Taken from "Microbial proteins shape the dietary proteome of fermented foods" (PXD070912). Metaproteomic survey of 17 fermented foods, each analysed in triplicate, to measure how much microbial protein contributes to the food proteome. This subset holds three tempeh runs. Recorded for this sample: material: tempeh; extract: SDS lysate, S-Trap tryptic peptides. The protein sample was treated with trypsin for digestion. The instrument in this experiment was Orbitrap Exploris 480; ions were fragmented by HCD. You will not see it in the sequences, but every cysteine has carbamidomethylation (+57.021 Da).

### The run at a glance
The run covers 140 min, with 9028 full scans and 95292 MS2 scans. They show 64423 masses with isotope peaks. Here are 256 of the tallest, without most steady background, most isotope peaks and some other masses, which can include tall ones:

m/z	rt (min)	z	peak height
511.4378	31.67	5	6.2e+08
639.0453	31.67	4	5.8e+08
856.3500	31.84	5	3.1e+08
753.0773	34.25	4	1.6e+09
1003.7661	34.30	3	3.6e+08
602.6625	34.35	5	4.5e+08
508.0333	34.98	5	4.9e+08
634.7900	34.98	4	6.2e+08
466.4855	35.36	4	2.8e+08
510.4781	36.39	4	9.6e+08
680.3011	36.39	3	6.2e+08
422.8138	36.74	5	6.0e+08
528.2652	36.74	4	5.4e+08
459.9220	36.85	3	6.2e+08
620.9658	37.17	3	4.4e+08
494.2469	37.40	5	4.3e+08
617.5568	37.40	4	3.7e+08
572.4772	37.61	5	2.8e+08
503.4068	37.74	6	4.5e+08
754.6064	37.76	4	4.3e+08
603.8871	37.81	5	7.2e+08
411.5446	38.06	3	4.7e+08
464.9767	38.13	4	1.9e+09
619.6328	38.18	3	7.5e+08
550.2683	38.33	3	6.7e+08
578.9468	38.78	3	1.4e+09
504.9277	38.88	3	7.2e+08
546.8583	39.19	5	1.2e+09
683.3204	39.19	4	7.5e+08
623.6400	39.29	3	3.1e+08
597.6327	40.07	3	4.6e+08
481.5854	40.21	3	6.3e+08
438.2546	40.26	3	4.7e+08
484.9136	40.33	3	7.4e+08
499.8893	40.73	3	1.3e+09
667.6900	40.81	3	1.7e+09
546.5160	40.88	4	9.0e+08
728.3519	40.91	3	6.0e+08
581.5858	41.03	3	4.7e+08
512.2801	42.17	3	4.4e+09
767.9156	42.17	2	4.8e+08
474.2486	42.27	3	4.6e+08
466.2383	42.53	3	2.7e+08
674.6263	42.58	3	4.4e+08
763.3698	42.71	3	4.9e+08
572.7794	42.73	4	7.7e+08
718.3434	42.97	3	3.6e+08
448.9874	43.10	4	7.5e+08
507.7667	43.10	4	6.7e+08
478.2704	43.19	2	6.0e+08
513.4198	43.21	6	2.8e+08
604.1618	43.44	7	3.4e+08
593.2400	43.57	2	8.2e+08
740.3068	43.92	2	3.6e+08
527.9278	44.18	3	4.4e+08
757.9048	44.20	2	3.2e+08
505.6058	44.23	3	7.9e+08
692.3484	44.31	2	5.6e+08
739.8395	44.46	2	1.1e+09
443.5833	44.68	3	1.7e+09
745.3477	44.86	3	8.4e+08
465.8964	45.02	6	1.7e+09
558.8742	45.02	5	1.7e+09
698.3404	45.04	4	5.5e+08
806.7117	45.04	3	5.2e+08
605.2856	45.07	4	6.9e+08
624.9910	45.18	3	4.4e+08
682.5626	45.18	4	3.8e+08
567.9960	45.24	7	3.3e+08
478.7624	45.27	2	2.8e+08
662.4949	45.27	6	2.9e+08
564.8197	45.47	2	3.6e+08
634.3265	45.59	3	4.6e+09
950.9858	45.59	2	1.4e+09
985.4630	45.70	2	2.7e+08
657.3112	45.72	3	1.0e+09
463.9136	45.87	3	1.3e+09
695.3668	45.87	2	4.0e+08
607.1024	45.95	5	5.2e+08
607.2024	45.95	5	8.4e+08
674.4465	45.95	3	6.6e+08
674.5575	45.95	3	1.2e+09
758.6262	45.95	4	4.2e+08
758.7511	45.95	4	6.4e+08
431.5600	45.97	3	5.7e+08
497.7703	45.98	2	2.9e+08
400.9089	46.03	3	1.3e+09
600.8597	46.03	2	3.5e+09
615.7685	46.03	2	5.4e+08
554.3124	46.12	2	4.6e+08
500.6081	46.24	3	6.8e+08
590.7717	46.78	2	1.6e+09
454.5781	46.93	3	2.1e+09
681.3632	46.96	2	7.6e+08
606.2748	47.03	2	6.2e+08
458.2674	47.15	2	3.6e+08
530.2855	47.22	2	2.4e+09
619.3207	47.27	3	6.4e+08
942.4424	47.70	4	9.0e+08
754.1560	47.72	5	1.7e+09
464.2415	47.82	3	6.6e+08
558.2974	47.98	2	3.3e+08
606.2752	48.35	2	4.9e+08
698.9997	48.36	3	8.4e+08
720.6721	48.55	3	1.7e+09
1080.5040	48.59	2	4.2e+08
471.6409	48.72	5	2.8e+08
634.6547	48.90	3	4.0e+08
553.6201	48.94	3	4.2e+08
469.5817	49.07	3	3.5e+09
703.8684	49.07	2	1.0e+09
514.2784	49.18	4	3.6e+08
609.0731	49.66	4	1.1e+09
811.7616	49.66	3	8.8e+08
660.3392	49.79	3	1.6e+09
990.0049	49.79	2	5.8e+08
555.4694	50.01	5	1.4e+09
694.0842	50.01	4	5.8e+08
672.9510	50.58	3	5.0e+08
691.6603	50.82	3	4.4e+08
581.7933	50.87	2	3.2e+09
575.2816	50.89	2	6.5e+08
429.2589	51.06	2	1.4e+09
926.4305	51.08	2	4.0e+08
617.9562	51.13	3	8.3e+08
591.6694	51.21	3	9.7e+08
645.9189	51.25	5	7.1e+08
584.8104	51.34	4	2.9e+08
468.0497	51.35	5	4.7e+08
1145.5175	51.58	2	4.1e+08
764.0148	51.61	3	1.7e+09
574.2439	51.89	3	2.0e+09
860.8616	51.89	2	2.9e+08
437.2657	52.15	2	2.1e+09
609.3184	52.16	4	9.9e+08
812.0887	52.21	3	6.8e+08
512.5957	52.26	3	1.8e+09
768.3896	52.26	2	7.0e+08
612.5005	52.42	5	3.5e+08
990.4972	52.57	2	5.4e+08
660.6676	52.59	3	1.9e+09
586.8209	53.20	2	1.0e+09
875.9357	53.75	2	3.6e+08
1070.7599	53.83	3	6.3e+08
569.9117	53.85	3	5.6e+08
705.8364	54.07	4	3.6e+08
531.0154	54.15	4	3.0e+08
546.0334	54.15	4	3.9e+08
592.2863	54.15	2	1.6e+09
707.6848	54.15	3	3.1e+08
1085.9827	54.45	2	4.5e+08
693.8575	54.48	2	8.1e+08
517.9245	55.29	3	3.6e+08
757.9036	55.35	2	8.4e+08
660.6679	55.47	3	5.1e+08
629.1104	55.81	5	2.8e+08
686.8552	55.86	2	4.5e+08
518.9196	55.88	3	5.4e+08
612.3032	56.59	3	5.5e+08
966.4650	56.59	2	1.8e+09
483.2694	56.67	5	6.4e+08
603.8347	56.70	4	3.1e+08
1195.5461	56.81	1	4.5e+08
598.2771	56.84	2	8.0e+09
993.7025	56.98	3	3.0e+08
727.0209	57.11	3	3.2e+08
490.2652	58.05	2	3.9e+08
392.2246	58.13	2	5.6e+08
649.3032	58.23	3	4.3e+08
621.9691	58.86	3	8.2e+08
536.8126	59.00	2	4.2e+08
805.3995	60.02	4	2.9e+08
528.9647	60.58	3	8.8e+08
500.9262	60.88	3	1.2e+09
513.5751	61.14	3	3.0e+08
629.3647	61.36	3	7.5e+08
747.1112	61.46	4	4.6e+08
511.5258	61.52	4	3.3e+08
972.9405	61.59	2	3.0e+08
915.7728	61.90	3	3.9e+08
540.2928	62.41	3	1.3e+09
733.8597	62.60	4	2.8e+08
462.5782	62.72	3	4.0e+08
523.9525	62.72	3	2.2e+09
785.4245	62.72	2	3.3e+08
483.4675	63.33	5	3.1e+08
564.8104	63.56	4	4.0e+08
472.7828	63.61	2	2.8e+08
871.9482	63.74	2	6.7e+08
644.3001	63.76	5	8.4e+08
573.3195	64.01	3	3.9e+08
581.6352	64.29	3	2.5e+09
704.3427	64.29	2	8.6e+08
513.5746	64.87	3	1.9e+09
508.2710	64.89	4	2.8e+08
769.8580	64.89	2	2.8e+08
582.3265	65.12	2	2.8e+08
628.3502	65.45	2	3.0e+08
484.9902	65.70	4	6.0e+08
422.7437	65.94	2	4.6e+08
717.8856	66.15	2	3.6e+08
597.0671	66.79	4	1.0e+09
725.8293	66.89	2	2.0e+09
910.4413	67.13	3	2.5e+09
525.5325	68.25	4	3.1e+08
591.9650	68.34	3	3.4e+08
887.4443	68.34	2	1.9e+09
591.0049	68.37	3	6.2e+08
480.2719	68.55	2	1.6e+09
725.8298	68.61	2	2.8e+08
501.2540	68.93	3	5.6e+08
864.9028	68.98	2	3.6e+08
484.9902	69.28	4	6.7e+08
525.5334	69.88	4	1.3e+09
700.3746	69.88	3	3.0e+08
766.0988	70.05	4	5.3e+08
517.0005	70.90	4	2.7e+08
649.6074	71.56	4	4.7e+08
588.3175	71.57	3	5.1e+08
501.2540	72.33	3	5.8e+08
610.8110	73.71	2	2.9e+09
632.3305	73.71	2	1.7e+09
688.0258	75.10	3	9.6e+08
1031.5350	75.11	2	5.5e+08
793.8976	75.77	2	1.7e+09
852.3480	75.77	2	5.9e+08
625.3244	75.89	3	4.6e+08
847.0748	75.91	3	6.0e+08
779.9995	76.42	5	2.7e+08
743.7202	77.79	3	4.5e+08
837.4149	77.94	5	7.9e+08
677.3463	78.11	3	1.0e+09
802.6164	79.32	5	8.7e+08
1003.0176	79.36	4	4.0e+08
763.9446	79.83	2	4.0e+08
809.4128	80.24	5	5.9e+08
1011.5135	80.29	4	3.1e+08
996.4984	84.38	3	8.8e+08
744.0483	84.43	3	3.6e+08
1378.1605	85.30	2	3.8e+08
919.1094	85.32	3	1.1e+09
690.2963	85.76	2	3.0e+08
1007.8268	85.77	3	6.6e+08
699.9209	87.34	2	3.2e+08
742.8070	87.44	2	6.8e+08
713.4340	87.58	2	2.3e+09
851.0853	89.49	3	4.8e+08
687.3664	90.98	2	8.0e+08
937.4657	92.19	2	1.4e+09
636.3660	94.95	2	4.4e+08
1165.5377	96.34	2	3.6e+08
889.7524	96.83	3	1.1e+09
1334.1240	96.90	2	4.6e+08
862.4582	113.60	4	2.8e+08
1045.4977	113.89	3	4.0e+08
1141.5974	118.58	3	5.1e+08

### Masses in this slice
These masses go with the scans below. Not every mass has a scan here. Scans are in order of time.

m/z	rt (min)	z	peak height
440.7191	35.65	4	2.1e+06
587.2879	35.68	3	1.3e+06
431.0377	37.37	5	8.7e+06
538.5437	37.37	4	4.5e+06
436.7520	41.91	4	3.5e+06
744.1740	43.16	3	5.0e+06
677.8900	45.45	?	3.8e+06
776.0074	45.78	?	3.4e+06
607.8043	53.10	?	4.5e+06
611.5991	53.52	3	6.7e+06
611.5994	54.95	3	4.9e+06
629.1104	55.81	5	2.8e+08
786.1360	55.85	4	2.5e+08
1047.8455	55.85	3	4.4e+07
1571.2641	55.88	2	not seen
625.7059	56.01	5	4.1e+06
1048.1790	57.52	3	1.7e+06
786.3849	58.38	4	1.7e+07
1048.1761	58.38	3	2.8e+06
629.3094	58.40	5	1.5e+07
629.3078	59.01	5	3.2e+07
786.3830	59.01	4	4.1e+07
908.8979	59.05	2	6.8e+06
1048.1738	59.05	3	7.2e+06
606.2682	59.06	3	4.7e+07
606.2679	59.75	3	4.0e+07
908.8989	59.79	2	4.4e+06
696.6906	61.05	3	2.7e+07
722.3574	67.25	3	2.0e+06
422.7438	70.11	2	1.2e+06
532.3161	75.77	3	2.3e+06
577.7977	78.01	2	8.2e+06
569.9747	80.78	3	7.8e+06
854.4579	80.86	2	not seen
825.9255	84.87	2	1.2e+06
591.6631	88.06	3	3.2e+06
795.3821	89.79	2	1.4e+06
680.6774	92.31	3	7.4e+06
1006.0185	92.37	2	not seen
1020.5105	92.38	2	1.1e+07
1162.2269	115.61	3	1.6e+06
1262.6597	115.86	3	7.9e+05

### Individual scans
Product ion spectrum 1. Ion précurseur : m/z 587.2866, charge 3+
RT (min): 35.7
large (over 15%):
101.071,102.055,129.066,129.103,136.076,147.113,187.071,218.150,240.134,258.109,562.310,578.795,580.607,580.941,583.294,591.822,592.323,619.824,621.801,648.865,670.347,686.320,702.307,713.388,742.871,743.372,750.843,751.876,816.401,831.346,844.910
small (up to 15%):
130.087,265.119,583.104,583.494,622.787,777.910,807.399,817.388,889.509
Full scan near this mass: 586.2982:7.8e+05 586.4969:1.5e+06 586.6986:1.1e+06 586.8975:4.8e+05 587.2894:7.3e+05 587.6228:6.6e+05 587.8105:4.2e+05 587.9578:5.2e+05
Assigned peaks:
147.113: y1
218.150: y2
889.509: y8
562.310: y10^2+
619.824: y11^2+
670.347: y12^2+
751.876: y13^2+
816.401: y14^2+
844.910: y15^2+
129.066: b2
258.109: b3
129.103: y1-H2O
130.087: y1-NH3
742.871: y13-H2O^2+
743.372: y13-NH3^2+
807.399: y14-H2O^2+
101.071: a2
187.071: GE internal
265.119: YT internal
102.055: imm. E
136.076: imm. Y
Shortlist:
1. AGEYTDYASQKAKEAK, probability 0.99

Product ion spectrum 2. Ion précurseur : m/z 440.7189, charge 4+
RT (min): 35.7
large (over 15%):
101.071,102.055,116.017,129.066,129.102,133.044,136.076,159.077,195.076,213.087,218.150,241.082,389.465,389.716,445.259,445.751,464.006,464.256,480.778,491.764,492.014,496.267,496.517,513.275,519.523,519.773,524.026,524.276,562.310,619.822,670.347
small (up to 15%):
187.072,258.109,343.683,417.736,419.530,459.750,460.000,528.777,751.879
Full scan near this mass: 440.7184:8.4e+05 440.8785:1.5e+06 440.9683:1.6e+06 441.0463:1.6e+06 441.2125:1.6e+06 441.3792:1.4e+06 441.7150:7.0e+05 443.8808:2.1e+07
Same neutral mass as scan 1, in a different charge state and at about the same time. Recurring here: that scan's b2, b3, y2, y10^2+, y11^2+, y12^2+ and y13^2+.
Assigned peaks:
218.150: y2
445.259: y8^2+
480.778: y9^2+
562.310: y10^2+
619.822: y11^2+
670.347: y12^2+
751.879: y13^2+
129.066: b2
258.109: b3
129.102: y1-H2O
101.071: a2
102.055: imm. E
136.076: imm. Y
Shortlist:
1. AGEYTDYASQKAKEAK, probability 0.99

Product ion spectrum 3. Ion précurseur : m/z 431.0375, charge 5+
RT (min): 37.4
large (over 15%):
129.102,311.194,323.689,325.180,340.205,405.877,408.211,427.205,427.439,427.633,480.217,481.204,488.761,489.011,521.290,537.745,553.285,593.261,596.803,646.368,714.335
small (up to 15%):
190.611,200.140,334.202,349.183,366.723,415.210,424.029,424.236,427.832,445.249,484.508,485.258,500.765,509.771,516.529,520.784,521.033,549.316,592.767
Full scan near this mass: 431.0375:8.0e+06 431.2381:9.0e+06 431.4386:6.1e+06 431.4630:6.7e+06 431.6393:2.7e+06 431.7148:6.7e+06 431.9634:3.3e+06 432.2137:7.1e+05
Assigned peaks:
549.316: y4
646.368: y5
323.689: y5^2+
445.249: y7^2+
509.771: y8^2+
553.285: y9^2+
596.803: y10^2+
200.140: b2
500.765: y8-H2O^2+
427.439: prec-H2O^5+
427.633: prec-NH3^5+
427.832: prec-NH3^5+ 13C
Shortlist:
1. AKSSSRKTISSEDKPFNLR, probability 0.90

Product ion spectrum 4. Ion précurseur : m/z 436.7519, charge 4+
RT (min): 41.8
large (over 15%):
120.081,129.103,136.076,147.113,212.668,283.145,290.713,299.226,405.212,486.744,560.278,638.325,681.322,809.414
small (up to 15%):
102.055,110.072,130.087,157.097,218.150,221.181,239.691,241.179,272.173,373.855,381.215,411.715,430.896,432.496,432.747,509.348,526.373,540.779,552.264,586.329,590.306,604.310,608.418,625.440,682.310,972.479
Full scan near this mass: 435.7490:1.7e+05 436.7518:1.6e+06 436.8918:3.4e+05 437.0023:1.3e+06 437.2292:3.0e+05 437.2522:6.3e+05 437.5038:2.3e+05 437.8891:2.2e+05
Assigned peaks:
147.113: y1
218.150: y2
381.215: y3
681.322: y6
809.414: y7
405.212: y7^2+
972.479: y8
486.744: y8^2+
560.278: y9^2+
373.855: y9^3+
638.325: y11^2+
129.103: b2^2+
526.373: b5
625.440: b6
130.087: y1-NH3
509.348: b5-NH3
608.418: b6-NH3
432.496: prec-NH3^4+
157.097: VG internal
102.055: imm. E
120.081: imm. F
136.076: imm. Y
432.747: prec-NH3^4+ 13C
Shortlist:
1. KKIVGVFYKGNEYAK, probability 0.99

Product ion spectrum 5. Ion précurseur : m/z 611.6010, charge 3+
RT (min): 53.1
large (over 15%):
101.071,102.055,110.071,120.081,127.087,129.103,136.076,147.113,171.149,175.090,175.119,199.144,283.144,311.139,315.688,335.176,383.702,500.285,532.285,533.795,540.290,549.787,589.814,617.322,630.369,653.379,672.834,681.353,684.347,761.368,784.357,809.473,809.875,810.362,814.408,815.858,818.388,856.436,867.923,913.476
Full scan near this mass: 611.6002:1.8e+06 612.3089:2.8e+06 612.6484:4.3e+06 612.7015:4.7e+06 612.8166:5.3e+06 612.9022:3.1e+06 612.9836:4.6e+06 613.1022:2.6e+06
Assigned peaks:
175.119: y1
540.290: y4
653.379: y5
809.473: y7
815.858: y14^2+
175.090: a2
102.055: imm. E
110.071: imm. H
Shortlist:
1. AMDGDM[+15.9949]EEEGVLHVER, probability 0.90

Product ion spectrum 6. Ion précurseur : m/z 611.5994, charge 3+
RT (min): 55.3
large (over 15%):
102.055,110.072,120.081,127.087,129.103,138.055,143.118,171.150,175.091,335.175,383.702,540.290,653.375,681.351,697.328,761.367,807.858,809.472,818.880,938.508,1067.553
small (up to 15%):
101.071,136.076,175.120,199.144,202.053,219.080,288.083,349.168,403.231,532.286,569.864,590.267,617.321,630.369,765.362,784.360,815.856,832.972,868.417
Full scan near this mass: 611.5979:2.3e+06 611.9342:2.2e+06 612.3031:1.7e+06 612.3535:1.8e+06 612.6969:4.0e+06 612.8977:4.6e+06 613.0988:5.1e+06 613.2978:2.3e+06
The same precursor as scan 5, but 2 min later. A modification may sit on another residue here, which would move the fragments between the two sites. The peaks in common include that scan's y1, y4, y5 and y7.
Assigned peaks:
175.120: y1
403.231: y3
540.290: y4
653.375: y5
809.472: y7
938.508: y8
1067.553: y9
807.858: y14^2+
219.080: b2
590.267: prec-CH4SO^3+
288.083: DGD internal
102.055: imm. E
110.072: imm. H
Shortlist:
1. AM[+15.9949]DGDMEEEGVLHVER, probability 0.95

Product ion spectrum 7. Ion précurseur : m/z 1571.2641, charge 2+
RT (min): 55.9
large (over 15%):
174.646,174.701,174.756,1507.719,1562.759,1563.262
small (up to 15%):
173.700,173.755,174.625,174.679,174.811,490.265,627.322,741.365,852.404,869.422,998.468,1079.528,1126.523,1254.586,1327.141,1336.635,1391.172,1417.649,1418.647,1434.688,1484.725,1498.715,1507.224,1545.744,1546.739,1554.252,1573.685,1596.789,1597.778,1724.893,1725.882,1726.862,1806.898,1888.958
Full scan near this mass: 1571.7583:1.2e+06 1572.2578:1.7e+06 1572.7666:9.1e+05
Assigned peaks:
490.265: y4
627.322: y5
741.365: y7
869.422: y8
998.468: y9
1126.523: y10
1254.586: y11
1417.649: y12
1545.744: y13
1079.528: b9
1336.635: b11
1596.789: b13
1724.893: b14
852.404: y8-NH3
1562.759: prec-NH3^2+
1418.647: y12 13C
1546.739: y13 13C
1563.262: prec-NH3^2+ 13C
Shortlist:
1. RFYLAGNQEQEFLKYQQEQGGHQSQK, probability 0.90

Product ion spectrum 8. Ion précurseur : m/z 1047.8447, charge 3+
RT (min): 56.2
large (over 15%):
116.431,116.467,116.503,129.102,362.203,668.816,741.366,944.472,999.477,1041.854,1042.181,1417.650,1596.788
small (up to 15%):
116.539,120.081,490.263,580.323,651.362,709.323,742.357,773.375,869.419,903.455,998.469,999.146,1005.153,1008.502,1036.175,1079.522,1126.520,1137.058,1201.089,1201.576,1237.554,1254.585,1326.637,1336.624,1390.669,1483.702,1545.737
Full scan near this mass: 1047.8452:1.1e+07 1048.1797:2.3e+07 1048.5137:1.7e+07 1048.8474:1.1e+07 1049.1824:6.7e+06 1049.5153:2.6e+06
The same neutral mass as scan 7, at another charge and at about the same time. Recurring here: that scan's y4, y7, y8, y9, y10, y11, y12 and y13.
Assigned peaks:
362.203: y3
490.263: y4
741.366: y7
869.419: y8
998.469: y9
1126.520: y10
1254.585: y11
1417.650: y12
709.323: y12^2+
1545.737: y13
773.375: y13^2+
903.455: y15^2+
580.323: b4
651.362: b5
1079.522: b9
1336.624: b11
668.816: b11^2+
1483.702: b12
742.357: b12^2+
1596.788: b13
944.472: b15^2+
1008.502: b16^2+
1137.058: b18^2+
1201.089: b19^2+
1326.637: b22^2+
1390.669: b23^2+
129.102: y1-H2O
1237.554: y11-NH3
1041.854: prec-H2O^3+
1042.181: prec-NH3^3+
120.081: imm. F
Shortlist:
1. RFYLAGNQEQEFLKYQQEQGGHQSQK, probability 0.99

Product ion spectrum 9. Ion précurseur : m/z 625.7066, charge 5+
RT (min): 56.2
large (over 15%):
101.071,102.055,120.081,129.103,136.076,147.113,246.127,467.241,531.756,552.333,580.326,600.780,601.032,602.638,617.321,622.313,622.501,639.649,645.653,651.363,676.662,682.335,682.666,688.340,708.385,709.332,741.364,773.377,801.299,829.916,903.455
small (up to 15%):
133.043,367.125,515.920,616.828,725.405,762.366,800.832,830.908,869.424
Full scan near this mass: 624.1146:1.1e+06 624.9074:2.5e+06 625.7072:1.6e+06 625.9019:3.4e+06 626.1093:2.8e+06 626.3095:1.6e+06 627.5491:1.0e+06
Assigned peaks:
147.113: y1
741.364: y7
869.424: y8
709.332: y12^2+
773.377: y13^2+
515.920: y13^3+
829.916: y14^2+
903.455: y15^2+
602.638: y15^3+
645.653: y16^3+
688.340: y17^3+
467.241: b3
580.326: b4
651.363: b5
708.385: b6
531.756: b9^2+
129.103: y1-H2O
552.333: a4
101.071: imm. Q
102.055: imm. E
120.081: imm. F
136.076: imm. Y
Shortlist:
1. RFYLAGN[-17.0265]QEQEFLKYQQEQGGHQSQK, probability 0.50
2. RFYLAGNQ[-17.0265]EQEFLKYQQEQGGHQSQK, probability 0.20
3. none of these, probability 0.30
The site of the modification is ambiguous.

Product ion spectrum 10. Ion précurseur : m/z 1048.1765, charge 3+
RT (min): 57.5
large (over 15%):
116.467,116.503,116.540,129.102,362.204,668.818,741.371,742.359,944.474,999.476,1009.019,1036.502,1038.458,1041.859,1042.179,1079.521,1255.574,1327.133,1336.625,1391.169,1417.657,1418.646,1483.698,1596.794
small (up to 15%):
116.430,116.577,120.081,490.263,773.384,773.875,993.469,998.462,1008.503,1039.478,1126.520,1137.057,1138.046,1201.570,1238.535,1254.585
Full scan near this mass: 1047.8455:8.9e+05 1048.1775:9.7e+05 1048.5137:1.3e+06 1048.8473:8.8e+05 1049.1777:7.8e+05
Assigned peaks:
362.204: y3
490.263: y4
741.371: y7
998.462: y9
1126.520: y10
1254.585: y11
1417.657: y12
773.384: y13^2+
1079.521: b9
1336.625: b11
668.818: b11^2+
1483.698: b12
742.359: b12^2+
1596.794: b13
944.474: b15^2+
1008.503: b16^2+
1137.057: b18^2+
129.102: y1-H2O
1041.859: prec-H2O^3+
1042.179: prec-NH3^3+
120.081: imm. F
Shortlist:
1. RFYLAGNQEQEFLKYQQEQGGHQSQK at M+1, probability 0.75
2. RFYLAGNQEQEFLKYQQ[+0.9840]EQGGHQSQK, probability 0.05
3. RFYLAGNQEQEFLKYQQEQ[+0.9840]GGHQSQK, probability 0.05

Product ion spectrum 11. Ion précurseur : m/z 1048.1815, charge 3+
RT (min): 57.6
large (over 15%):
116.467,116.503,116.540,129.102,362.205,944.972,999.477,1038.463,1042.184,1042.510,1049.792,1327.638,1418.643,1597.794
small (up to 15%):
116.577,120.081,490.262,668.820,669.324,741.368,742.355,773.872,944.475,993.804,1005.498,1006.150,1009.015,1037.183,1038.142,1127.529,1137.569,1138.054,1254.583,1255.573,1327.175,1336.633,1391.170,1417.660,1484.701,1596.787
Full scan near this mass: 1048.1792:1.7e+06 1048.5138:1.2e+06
Assigned peaks:
362.205: y3
490.262: y4
741.368: y7
1254.583: y11
1417.660: y12
1336.633: b11
668.820: b11^2+
742.355: b12^2+
1596.787: b13
944.475: b15^2+
129.102: y1-H2O
1484.701: y25-NH3^2+
120.081: imm. F
669.324: b11^2+ 13C
944.972: b15^2+ 13C
1597.794: b13 13C
Shortlist:
1. RFYLAGNQEQEFLKYQQEQGGHQSQK at M+1, probability 0.35
2. RFYLAGNQEQEFLKYQQ[+0.9840]EQGGHQSQK, probability 0.25
3. RFYLAGNQEQEFLKYQ[+0.9840]QEQGGHQSQK, probability 0.15
4. RFYLAGNQEQEFLKYQQEQ[+0.9840]GGHQSQK, probability 0.15

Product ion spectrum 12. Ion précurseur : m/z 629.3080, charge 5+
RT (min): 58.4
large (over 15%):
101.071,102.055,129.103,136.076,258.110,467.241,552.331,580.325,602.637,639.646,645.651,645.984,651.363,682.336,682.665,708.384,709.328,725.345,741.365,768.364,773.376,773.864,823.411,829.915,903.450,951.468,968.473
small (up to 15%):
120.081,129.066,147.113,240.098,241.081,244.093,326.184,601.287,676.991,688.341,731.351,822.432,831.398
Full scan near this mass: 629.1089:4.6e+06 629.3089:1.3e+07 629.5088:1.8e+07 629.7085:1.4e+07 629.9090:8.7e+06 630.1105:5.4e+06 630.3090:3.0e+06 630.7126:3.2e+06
Against scan 8, this peptide measures about 0.99 Da heavier. Recurring here: that scan's b4, b5, y7, y12^2+, y13^2+ and y15^2+.
Assigned peaks:
147.113: y1
741.365: y7
709.328: y12^2+
773.376: y13^2+
829.915: y14^2+
903.450: y15^2+
602.637: y15^3+
645.651: y16^3+
688.341: y17^3+
731.351: y18^3+
467.241: b3
580.325: b4
651.363: b5
326.184: b5^2+
708.384: b6
823.411: b7
951.468: b8
129.103: y1-H2O
552.331: a4
129.066: AG internal
240.098: QE-H2O internal
244.093: N[+0.9840]Q internal
258.110: QE internal
101.071: imm. Q
102.055: imm. E
120.081: imm. F
136.076: imm. Y
645.984: y16^3+ 13C
Shortlist:
1. RFYLAGN[+0.9840]QEQEFLKYQQEQGGHQSQK, probability 0.80
2. RFYLAGNQ[+0.9840]EQEFLKYQQEQGGHQSQK, probability 0.15
The site of the modification is ambiguous.

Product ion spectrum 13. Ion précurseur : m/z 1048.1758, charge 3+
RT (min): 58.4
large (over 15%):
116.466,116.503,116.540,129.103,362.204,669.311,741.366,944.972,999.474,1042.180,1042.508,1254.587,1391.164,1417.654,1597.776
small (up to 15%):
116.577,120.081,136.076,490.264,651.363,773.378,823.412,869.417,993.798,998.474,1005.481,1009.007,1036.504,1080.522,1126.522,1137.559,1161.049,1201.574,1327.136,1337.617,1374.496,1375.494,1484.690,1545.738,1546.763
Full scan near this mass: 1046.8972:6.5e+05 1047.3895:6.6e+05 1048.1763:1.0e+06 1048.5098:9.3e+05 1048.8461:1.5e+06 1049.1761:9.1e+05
Compared with scan 7, the neutral mass is about 0.99 Da heavier. The peaks in common include that scan's y4, y7, y8, y9, y10, y11, y12 and y13. Shifted by that mass: scan 7's b9 to 1080.522, b11 to 1337.617, b13 to 1597.776.
Assigned peaks:
362.204: y3
490.264: y4
741.366: y7
869.417: y8
998.474: y9
1126.522: y10
1254.587: y11
1417.654: y12
1545.738: y13
773.378: y13^2+
651.363: b5
823.412: b7
1080.522: b9
1337.617: b11
669.311: b11^2+
1484.690: b12
1597.776: b13
944.972: b15^2+
1009.007: b16^2+
1137.559: b18^2+
1201.574: b19^2+
1327.136: b22^2+
1391.164: b23^2+
129.103: y1-H2O
1042.180: prec-H2O^3+
1042.508: prec-NH3^3+
120.081: imm. F
136.076: imm. Y
Shortlist:
1. RFYLAGN[+0.9840]QEQEFLKYQQEQGGHQSQK, probability 0.95

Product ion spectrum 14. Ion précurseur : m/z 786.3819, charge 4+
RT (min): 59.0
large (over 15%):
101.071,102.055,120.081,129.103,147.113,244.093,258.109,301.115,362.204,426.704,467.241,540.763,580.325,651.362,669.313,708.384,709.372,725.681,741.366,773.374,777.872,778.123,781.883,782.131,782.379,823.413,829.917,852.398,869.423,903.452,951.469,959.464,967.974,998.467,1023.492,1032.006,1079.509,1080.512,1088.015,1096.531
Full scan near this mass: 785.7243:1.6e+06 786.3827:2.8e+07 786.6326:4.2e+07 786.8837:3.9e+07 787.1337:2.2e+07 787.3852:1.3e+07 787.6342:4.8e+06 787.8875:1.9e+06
The same neutral mass as scan 13, at another charge. Shared peaks include that scan's b7, b9, b11^2+, y3, y7, y8, y9 and y13^2+.
Assigned peaks:
147.113: y1
362.204: y3
741.366: y7
869.423: y8
998.467: y9
773.374: y13^2+
829.917: y14^2+
903.452: y15^2+
967.974: y16^2+
1032.006: y17^2+
1096.531: y18^2+
467.241: b3
580.325: b4
651.362: b5
708.384: b6
823.413: b7
951.469: b8
1080.512: b9
540.763: b9^2+
669.313: b11^2+
129.103: y1-H2O
852.398: y8-NH3
426.704: y8-NH3^2+
959.464: y16-NH3^2+
1023.492: y17-NH3^2+
1088.015: y18-NH3^2+
781.883: prec-H2O^4+
782.131: prec-NH3^4+
244.093: N[+0.9840]Q internal
258.109: QE internal
301.115: GN[+0.9840]Q internal
101.071: imm. Q
102.055: imm. E
120.081: imm. F
782.379: prec-NH3^4+ 13C
Shortlist:
1. RFYLAGN[+0.9840]QEQEFLKYQQEQGGHQSQK, probability 0.95

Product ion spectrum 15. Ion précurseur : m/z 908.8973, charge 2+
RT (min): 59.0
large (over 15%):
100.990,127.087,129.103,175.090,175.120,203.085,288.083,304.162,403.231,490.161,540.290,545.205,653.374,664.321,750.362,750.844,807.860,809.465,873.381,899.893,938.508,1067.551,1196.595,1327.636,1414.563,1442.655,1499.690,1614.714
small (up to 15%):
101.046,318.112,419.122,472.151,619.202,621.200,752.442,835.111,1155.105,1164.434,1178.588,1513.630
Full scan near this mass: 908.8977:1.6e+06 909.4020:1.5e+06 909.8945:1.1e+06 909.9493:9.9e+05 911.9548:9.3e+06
Relative to scan 6, this peptide measures about 16.00 Da lighter. Shared peaks include that scan's y1, y3, y4, y5, y7, y8, y9 and y14^2+. Moved by the same mass: scan 6's b2 to 203.085.
Assigned peaks:
175.120: y1
304.162: y2
403.231: y3
540.290: y4
653.374: y5
752.442: y6
809.465: y7
938.508: y8
1067.551: y9
1196.595: y10
1327.636: y11
664.321: y11^2+
1442.655: y12
1499.690: y13
1614.714: y14
807.860: y14^2+
873.381: y15^2+
203.085: b2
318.112: b3
490.161: b5
621.200: b6
1414.563: b13
1513.630: b14
1178.588: y10-H2O
472.151: b5-H2O
175.090: a2
899.893: prec-H2O^2+
288.083: DGD internal
419.122: MDGD internal
Shortlist:
1. AMDGDMEEEGVLHVER, probability 0.99

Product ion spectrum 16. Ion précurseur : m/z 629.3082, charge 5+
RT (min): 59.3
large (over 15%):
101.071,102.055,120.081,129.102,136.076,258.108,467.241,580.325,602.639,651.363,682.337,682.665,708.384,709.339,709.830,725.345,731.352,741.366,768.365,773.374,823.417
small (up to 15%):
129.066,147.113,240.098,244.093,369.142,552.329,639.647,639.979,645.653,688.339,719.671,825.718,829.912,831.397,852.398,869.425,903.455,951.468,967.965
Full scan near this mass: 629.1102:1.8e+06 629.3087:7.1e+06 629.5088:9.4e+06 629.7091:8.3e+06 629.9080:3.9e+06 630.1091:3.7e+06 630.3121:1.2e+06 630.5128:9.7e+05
Same neutral mass as scan 13, at another charge. The peaks in common include scan 13's b5, b7, y7, y8 and y13^2+.
Assigned peaks:
147.113: y1
741.366: y7
869.425: y8
773.374: y13^2+
829.912: y14^2+
903.455: y15^2+
602.639: y15^3+
967.965: y16^2+
645.653: y16^3+
688.339: y17^3+
731.352: y18^3+
831.397: y21^3+
467.241: b3
580.325: b4
651.363: b5
708.384: b6
823.417: b7
951.468: b8
129.102: y1-H2O
852.398: y8-NH3
552.329: a4
129.066: AG internal
240.098: QE-H2O internal
244.093: N[+0.9840]Q internal
258.108: QE internal
101.071: imm. Q
102.055: imm. E
120.081: imm. F
136.076: imm. Y
Shortlist:
1. RFYLAGN[+0.9840]QEQEFLKYQQEQGGHQSQK, probability 0.95

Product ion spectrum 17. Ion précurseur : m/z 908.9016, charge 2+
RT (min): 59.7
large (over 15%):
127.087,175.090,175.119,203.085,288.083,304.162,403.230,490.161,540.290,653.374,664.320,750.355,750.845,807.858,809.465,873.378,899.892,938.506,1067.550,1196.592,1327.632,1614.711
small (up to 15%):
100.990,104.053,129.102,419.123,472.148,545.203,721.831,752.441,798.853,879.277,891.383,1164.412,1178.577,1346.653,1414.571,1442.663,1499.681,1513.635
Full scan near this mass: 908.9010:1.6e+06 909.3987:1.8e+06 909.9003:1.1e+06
Same precursor as scan 15. The peaks in common include that scan's y10, y11, y11^2+, y12, y13, y14, y14^2+ and y15^2+.
Assigned peaks:
175.119: y1
304.162: y2
403.230: y3
540.290: y4
653.374: y5
752.441: y6
809.465: y7
938.506: y8
1067.550: y9
1196.592: y10
1327.632: y11
664.320: y11^2+
1442.663: y12
721.831: y12^2+
1499.681: y13
1614.711: y14
807.858: y14^2+
873.378: y15^2+
203.085: b2
490.161: b5
1164.412: b11
1414.571: b13
1513.635: b14
1178.577: y10-H2O
798.853: y14-H2O^2+
472.148: b5-H2O
175.090: a2
899.892: prec-H2O^2+
288.083: DGD internal
419.123: MDGD internal
104.053: imm. M
Shortlist:
1. AMDGDMEEEGVLHVER, probability 0.99

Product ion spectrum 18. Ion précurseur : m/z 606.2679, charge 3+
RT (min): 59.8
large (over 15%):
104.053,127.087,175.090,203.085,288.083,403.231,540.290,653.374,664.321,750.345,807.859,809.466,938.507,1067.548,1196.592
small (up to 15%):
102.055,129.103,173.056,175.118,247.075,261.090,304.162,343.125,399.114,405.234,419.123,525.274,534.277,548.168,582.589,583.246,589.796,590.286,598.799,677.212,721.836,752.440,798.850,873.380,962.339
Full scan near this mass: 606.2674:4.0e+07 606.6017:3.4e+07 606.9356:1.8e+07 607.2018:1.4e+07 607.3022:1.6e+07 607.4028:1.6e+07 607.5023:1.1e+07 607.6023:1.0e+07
Same neutral mass as scan 15, at another charge. The peaks in common include scan 15's y6, y7, y8, y9, y10, y11^2+, y14^2+ and y15^2+.
Assigned peaks:
175.118: y1
304.162: y2
403.231: y3
540.290: y4
653.374: y5
752.440: y6
809.466: y7
405.234: y7^2+
938.507: y8
1067.548: y9
534.277: y9^2+
1196.592: y10
598.799: y10^2+
664.321: y11^2+
721.836: y12^2+
750.345: y13^2+
807.859: y14^2+
873.380: y15^2+
582.589: y15^3+
203.085: b2
525.274: y9-H2O^2+
589.796: y10-H2O^2+
590.286: y10-NH3^2+
798.850: y14-H2O^2+
175.090: a2
173.056: DG internal
247.075: MD internal
261.090: ME internal
288.083: DGD internal
419.123: MDGD internal
102.055: imm. E
104.053: imm. M
Shortlist:
1. AMDGDMEEEGVLHVER, probability 0.99

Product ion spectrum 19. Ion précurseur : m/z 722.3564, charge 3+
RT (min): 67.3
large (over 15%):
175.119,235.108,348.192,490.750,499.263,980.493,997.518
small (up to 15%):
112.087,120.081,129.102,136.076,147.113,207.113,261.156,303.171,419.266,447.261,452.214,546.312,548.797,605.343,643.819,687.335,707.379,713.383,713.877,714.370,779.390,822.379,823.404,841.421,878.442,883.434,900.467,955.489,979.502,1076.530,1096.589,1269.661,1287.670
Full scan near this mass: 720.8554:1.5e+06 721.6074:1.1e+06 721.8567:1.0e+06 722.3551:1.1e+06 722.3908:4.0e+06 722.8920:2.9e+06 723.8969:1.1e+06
Assigned peaks:
175.119: y1
878.442: y7
979.502: y8
1076.530: y9
822.379: b7
112.087: imm. R-NH3
120.081: imm. F
136.076: imm. Y
Shortlist:
1. FHDPVPEPVAPTPVEYQSR, probability 0.80
2. GGYMEVTGFSAEVREQIYK at M+1, probability 0.05
3. none of these, probability 0.15
More than one peptide fits the precursor and some of the fragments.

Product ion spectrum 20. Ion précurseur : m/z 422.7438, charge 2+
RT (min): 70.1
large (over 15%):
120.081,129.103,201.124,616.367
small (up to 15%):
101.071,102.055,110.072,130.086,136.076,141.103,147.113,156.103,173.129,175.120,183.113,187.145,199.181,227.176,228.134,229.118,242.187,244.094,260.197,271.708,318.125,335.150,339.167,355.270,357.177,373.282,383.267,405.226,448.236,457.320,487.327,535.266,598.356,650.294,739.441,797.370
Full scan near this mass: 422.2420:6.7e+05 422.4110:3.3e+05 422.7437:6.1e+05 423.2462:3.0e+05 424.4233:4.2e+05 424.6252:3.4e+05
Assigned peaks: no ion series assigned
Shortlist: unidentified

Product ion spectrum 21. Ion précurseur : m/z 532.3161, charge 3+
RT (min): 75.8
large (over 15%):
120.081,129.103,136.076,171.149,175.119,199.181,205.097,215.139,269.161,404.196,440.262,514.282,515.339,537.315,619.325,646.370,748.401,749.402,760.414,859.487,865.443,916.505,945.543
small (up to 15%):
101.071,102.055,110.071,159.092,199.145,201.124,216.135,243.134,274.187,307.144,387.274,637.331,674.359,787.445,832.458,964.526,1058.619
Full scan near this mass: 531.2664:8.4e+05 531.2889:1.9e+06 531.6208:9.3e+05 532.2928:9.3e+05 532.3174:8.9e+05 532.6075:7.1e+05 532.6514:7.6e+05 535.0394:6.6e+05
Assigned peaks:
175.119: y1
440.262: y4
537.315: y5
269.161: y5^2+
945.543: b9
1058.619: b10
199.181: a2
102.055: imm. E
120.081: imm. F
Shortlist:
1. LLGKFELSGIPPAPR, probability 0.90

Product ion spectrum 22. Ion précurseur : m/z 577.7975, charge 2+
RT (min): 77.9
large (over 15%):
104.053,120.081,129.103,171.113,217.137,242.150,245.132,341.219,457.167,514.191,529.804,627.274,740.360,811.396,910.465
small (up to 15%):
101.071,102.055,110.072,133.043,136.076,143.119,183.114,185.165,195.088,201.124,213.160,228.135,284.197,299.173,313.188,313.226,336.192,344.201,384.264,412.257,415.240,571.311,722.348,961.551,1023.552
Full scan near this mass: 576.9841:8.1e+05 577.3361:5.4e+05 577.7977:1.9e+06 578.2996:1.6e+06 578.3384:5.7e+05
Assigned peaks:
457.167: y4
514.191: y5
627.274: y6
740.360: y7
811.396: y8
910.465: y9
1023.552: y10
245.132: b2
344.201: b3
415.240: b4
722.348: y7-H2O
217.137: a2
143.119: VA-CO internal
171.113: VA internal
185.165: LV-CO internal
195.088: GH internal
213.160: LV internal
284.197: LVA internal
104.053: imm. M
110.072: imm. H
Shortlist:
1. MLVALLGHDDA, probability 0.99

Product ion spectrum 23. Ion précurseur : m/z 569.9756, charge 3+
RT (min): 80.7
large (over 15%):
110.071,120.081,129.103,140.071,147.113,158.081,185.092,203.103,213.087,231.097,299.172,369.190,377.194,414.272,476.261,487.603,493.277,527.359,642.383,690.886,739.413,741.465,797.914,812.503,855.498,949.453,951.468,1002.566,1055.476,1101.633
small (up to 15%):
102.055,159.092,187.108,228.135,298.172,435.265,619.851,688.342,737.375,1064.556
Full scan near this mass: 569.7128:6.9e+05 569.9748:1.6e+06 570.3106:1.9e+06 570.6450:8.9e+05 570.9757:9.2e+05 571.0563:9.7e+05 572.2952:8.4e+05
Assigned peaks:
147.113: y1
414.272: y4
527.359: y5
642.383: y6
855.498: y8
1002.566: y9
1101.633: y10
619.851: y11^2+
690.886: y13^2+
739.413: y14^2+
231.097: b2
129.103: y1-H2O
493.277: y9-NH3^2+
213.087: b2-H2O
688.342: b7-H2O
949.453: b9-H2O
102.055: a1
203.103: a2
377.194: PAAH internal
476.261: PAAHV internal
110.071: imm. H
120.081: imm. F
Shortlist:
1. ETPAAHVFNVDLPGLK, probability 0.99

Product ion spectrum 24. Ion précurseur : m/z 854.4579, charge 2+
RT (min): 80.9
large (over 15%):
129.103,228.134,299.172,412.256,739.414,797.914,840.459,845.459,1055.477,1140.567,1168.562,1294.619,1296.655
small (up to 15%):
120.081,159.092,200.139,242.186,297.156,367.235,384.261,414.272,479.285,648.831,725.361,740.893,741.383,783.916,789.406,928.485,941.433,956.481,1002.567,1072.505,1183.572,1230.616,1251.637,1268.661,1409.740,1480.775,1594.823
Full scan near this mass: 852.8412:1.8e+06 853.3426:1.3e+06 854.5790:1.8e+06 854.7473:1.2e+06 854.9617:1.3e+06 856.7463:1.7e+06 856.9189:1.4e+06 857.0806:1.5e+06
Same neutral mass as scan 23, at another charge and at about the same time. Recurring here: that scan's y4, y9 and y14^2+.
Assigned peaks:
414.272: y4
1002.567: y9
739.414: y14^2+
1294.619: b12
129.103: y1-H2O
242.186: y2-H2O
845.459: prec-H2O^2+
120.081: imm. F
Shortlist:
1. ETPAAHVFNVDLPGLK, probability 0.60
2. none of these, probability 0.40

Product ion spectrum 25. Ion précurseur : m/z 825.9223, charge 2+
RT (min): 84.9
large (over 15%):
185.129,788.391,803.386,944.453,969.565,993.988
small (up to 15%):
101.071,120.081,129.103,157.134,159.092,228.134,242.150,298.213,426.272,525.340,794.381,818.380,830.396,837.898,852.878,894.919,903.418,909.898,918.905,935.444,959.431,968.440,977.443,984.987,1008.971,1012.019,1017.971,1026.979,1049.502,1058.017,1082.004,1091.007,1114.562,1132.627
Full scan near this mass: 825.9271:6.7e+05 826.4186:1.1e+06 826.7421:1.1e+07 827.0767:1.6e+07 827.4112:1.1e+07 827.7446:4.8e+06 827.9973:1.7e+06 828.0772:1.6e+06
Assigned peaks:
969.565: y9
1132.627: y10
129.103: y1-H2O
120.081: imm. F
Shortlist:
1. FAN[+0.9840]GGAYPPDLSLVTK, probability 0.55
2. none of these, probability 0.45

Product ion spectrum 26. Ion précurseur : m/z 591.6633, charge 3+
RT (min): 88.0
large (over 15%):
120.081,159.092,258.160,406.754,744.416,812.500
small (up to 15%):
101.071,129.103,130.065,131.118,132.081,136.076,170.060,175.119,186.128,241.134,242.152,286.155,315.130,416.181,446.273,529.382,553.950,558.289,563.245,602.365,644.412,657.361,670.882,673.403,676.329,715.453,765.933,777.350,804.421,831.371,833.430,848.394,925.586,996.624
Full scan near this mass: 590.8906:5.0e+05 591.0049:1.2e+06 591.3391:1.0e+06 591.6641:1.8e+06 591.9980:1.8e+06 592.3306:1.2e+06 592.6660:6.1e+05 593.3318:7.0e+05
Assigned peaks:
175.119: y1
529.382: y4
644.412: y5
715.453: y6
812.500: y7
406.754: y7^2+
925.586: y8
996.624: y9
670.882: y12^2+
744.416: y13^2+
286.155: b2
848.394: b7
831.371: b7-NH3
258.160: a2
315.130: DQA internal
416.181: TDQA internal
101.071: imm. Q
120.081: imm. F
159.092: imm. W
Shortlist:
1. WVFTDQALPADLIKR, probability 0.99

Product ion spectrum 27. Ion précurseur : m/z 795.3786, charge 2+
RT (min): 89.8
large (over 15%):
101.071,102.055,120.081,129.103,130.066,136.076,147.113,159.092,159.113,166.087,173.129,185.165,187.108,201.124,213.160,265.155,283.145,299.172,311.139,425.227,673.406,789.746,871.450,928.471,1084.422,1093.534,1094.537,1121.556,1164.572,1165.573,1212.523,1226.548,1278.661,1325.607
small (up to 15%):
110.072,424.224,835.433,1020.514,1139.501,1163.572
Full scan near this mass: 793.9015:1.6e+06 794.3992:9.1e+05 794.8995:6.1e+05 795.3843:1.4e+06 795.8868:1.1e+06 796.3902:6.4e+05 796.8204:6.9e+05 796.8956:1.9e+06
Assigned peaks:
166.087: y1
265.155: y2
187.108: b2
1084.422: b9
1212.523: b10
1325.607: b11
159.113: a2
102.055: imm. E
120.081: imm. F
136.076: imm. Y
Shortlist:
1. VSDDEFNNYKLVF, probability 0.70
2. none of these, probability 0.30

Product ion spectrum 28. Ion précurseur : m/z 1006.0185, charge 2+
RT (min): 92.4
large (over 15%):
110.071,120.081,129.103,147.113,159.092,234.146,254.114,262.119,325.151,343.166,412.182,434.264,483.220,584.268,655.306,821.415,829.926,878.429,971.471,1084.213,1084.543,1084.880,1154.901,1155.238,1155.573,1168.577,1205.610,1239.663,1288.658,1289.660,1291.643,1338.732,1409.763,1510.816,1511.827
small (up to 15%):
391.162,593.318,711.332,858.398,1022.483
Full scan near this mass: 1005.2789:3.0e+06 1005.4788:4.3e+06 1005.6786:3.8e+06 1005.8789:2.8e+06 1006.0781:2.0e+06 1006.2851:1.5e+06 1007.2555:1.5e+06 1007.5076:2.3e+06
Assigned peaks:
147.113: y1
1239.663: y10
1338.732: y11
1409.763: y12
1510.816: y13
343.166: b4
129.103: y1-H2O
254.114: b3-H2O
325.151: b4-H2O
412.182: b5-H2O
483.220: b6-H2O
584.268: b7-H2O
655.306: b8-H2O
120.081: imm. F
1511.827: y13 13C
Shortlist:
1. [+42.0106]-AASASATAVPYLDKTDFLK, probability 0.90

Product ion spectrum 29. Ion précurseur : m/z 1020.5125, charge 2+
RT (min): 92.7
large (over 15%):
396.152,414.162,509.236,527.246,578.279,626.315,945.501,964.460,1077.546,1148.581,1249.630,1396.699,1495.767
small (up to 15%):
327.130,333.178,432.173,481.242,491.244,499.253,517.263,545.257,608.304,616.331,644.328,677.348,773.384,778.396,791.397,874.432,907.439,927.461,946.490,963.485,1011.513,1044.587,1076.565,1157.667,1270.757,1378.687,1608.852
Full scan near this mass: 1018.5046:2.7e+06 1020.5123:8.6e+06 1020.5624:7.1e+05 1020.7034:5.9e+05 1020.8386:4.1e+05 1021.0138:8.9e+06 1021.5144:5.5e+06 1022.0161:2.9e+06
Assigned peaks:
333.178: y3
491.244: y5
578.279: y6
677.348: y7
778.396: y8
907.439: y9
964.460: y10
1077.546: y11
1148.581: y12
1249.630: y13
1396.699: y14
1495.767: y15
1608.852: y16
432.173: b5
545.257: b6
644.328: b7
791.397: b8
963.485: b10
1076.565: b11
1378.687: y14-H2O
327.130: b4-H2O
414.162: b5-H2O
527.246: b6-H2O
626.315: b7-H2O
773.384: b8-H2O
874.432: b9-H2O
517.263: a6
616.331: a7
1011.513: prec-H2O^2+
Shortlist:
1. EGTGSIVFTAIGETVSSAGEK, probability 0.99

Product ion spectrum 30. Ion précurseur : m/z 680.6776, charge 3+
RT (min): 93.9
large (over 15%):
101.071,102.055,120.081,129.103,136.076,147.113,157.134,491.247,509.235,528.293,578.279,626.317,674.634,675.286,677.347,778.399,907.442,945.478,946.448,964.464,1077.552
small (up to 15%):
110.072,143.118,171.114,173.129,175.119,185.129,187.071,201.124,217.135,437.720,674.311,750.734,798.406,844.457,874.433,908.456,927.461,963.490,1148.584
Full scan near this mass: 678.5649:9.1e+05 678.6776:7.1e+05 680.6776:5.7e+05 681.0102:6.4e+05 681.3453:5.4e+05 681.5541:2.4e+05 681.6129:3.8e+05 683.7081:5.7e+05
Same neutral mass as scan 29, at another charge. Shared peaks include scan 29's y5, y6, y7, y8, y9, y10, y11 and y12.
Assigned peaks:
147.113: y1
491.247: y5
578.279: y6
677.347: y7
778.399: y8
907.442: y9
964.464: y10
1077.552: y11
1148.584: y12
187.071: b2
963.490: b10
129.103: y1-H2O
946.448: y10-H2O
626.317: b7-H2O
874.433: b9-H2O
945.478: b10-H2O
102.055: a1
143.118: IG-CO internal
157.134: AI-CO internal
171.114: IG internal
173.129: SI-CO internal
185.129: AI internal
201.124: SI internal
120.081: imm. F
Shortlist:
1. EGTGSIVFTAIGETVSSAGEK, probability 0.99

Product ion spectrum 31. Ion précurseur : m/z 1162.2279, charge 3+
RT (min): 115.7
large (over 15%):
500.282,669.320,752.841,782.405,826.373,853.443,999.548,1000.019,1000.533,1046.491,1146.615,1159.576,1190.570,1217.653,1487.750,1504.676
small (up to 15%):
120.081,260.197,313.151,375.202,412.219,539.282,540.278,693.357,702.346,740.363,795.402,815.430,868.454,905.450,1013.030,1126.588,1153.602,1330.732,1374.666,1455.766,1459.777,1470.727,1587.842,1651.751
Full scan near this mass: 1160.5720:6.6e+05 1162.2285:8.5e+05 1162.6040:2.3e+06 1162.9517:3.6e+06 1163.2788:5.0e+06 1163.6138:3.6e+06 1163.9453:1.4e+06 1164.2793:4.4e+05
Assigned peaks:
500.282: y4
1190.570: y10
1504.676: y13
752.841: y13^2+
1651.751: y14
826.373: y14^2+
539.282: b5
702.346: b6
815.430: b7
740.363: y6-H2O
375.202: GIFG internal
120.081: imm. F
Shortlist:
1. APQEIYIQQGSGIFGMIFPGCPSTFEEPQQK, probability 0.90

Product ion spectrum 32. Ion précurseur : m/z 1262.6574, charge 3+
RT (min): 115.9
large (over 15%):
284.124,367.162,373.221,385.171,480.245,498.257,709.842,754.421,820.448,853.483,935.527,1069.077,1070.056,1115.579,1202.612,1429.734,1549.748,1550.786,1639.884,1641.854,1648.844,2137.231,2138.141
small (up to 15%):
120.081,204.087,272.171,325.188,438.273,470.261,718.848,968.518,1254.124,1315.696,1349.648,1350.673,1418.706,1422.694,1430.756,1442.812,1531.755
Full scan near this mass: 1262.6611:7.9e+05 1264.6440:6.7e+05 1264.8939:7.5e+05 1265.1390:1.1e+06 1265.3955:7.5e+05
Assigned peaks:
272.171: y2
373.221: y3
754.421: y7
853.483: y8
968.518: y9
1115.579: y10
1202.612: y11
1315.696: y12
1429.734: y13
1639.884: y15
820.448: y15^2+
1069.077: y20^2+
1430.756: y26^2+
1531.755: y28^2+
1349.648: b11
718.848: b12^2+
1549.748: b13
1648.844: b14
709.842: b12-H2O^2+
284.124: PGE internal
325.188: PIN internal
385.171: PGET internal
438.273: LPIN internal
498.257: PGETL internal
120.081: imm. F
Shortlist:
1. ILPVHYSDNYFSLVPGETLPINISFDVPQGVTPR at M+1, probability 0.90

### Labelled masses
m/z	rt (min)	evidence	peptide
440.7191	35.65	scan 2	AGEYTDYASQKAKEAK
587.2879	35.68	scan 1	AGEYTDYASQKAKEAK
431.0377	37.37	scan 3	AKSSSRKTISSEDKPFNLR
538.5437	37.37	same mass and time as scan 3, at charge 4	AKSSSRKTISSEDKPFNLR
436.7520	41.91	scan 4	KKIVGVFYKGNEYAK
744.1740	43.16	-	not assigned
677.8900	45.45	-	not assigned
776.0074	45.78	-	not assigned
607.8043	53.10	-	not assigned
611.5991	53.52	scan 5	AMDGDM[+15.9949]EEEGVLHVER
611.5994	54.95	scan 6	AM[+15.9949]DGDMEEEGVLHVER
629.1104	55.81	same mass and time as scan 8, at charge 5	RFYLAGNQEQEFLKYQQEQGGHQSQK
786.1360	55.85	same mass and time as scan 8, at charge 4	RFYLAGNQEQEFLKYQQEQGGHQSQK
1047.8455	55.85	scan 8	RFYLAGNQEQEFLKYQQEQGGHQSQK
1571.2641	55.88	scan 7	RFYLAGNQEQEFLKYQQEQGGHQSQK
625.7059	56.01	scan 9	RFYLAGN[-17.0265]QEQEFLKYQQEQGGHQSQK (only a guess)
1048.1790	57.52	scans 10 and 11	RFYLAGNQEQEFLKYQQEQGGHQSQK at M+1 (modification uncertain)
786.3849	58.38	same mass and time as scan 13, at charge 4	RFYLAGN[+0.9840]QEQEFLKYQQEQGGHQSQK
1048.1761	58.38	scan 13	RFYLAGN[+0.9840]QEQEFLKYQQEQGGHQSQK
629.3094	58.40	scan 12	RFYLAGN[+0.9840]QEQEFLKYQQEQGGHQSQK (site uncertain)
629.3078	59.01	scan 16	RFYLAGN[+0.9840]QEQEFLKYQQEQGGHQSQK
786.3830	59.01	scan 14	RFYLAGN[+0.9840]QEQEFLKYQQEQGGHQSQK
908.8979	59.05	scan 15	AMDGDMEEEGVLHVER
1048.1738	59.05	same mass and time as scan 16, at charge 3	RFYLAGN[+0.9840]QEQEFLKYQQEQGGHQSQK
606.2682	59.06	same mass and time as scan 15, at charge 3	AMDGDMEEEGVLHVER
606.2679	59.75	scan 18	AMDGDMEEEGVLHVER
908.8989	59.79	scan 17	AMDGDMEEEGVLHVER
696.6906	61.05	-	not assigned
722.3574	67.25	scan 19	FHDPVPEPVAPTPVEYQSR (uncertain)
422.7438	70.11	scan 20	not assigned
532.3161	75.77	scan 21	LLGKFELSGIPPAPR
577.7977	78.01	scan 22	MLVALLGHDDA
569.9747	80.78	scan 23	ETPAAHVFNVDLPGLK
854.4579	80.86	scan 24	ETPAAHVFNVDLPGLK (uncertain)
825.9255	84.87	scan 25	FAN[+0.9840]GGAYPPDLSLVTK (uncertain)
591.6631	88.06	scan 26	WVFTDQALPADLIKR
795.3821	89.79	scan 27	VSDDEFNNYKLVF (uncertain)
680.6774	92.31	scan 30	EGTGSIVFTAIGETVSSAGEK
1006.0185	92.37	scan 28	[+42.0106]-AASASATAVPYLDKTDFLK
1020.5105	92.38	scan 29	EGTGSIVFTAIGETVSSAGEK
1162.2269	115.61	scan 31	APQEIYIQQGSGIFGMIFPGCPSTFEEPQQK
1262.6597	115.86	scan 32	ILPVHYSDNYFSLVPGETLPINISFDVPQGVTPR at M+1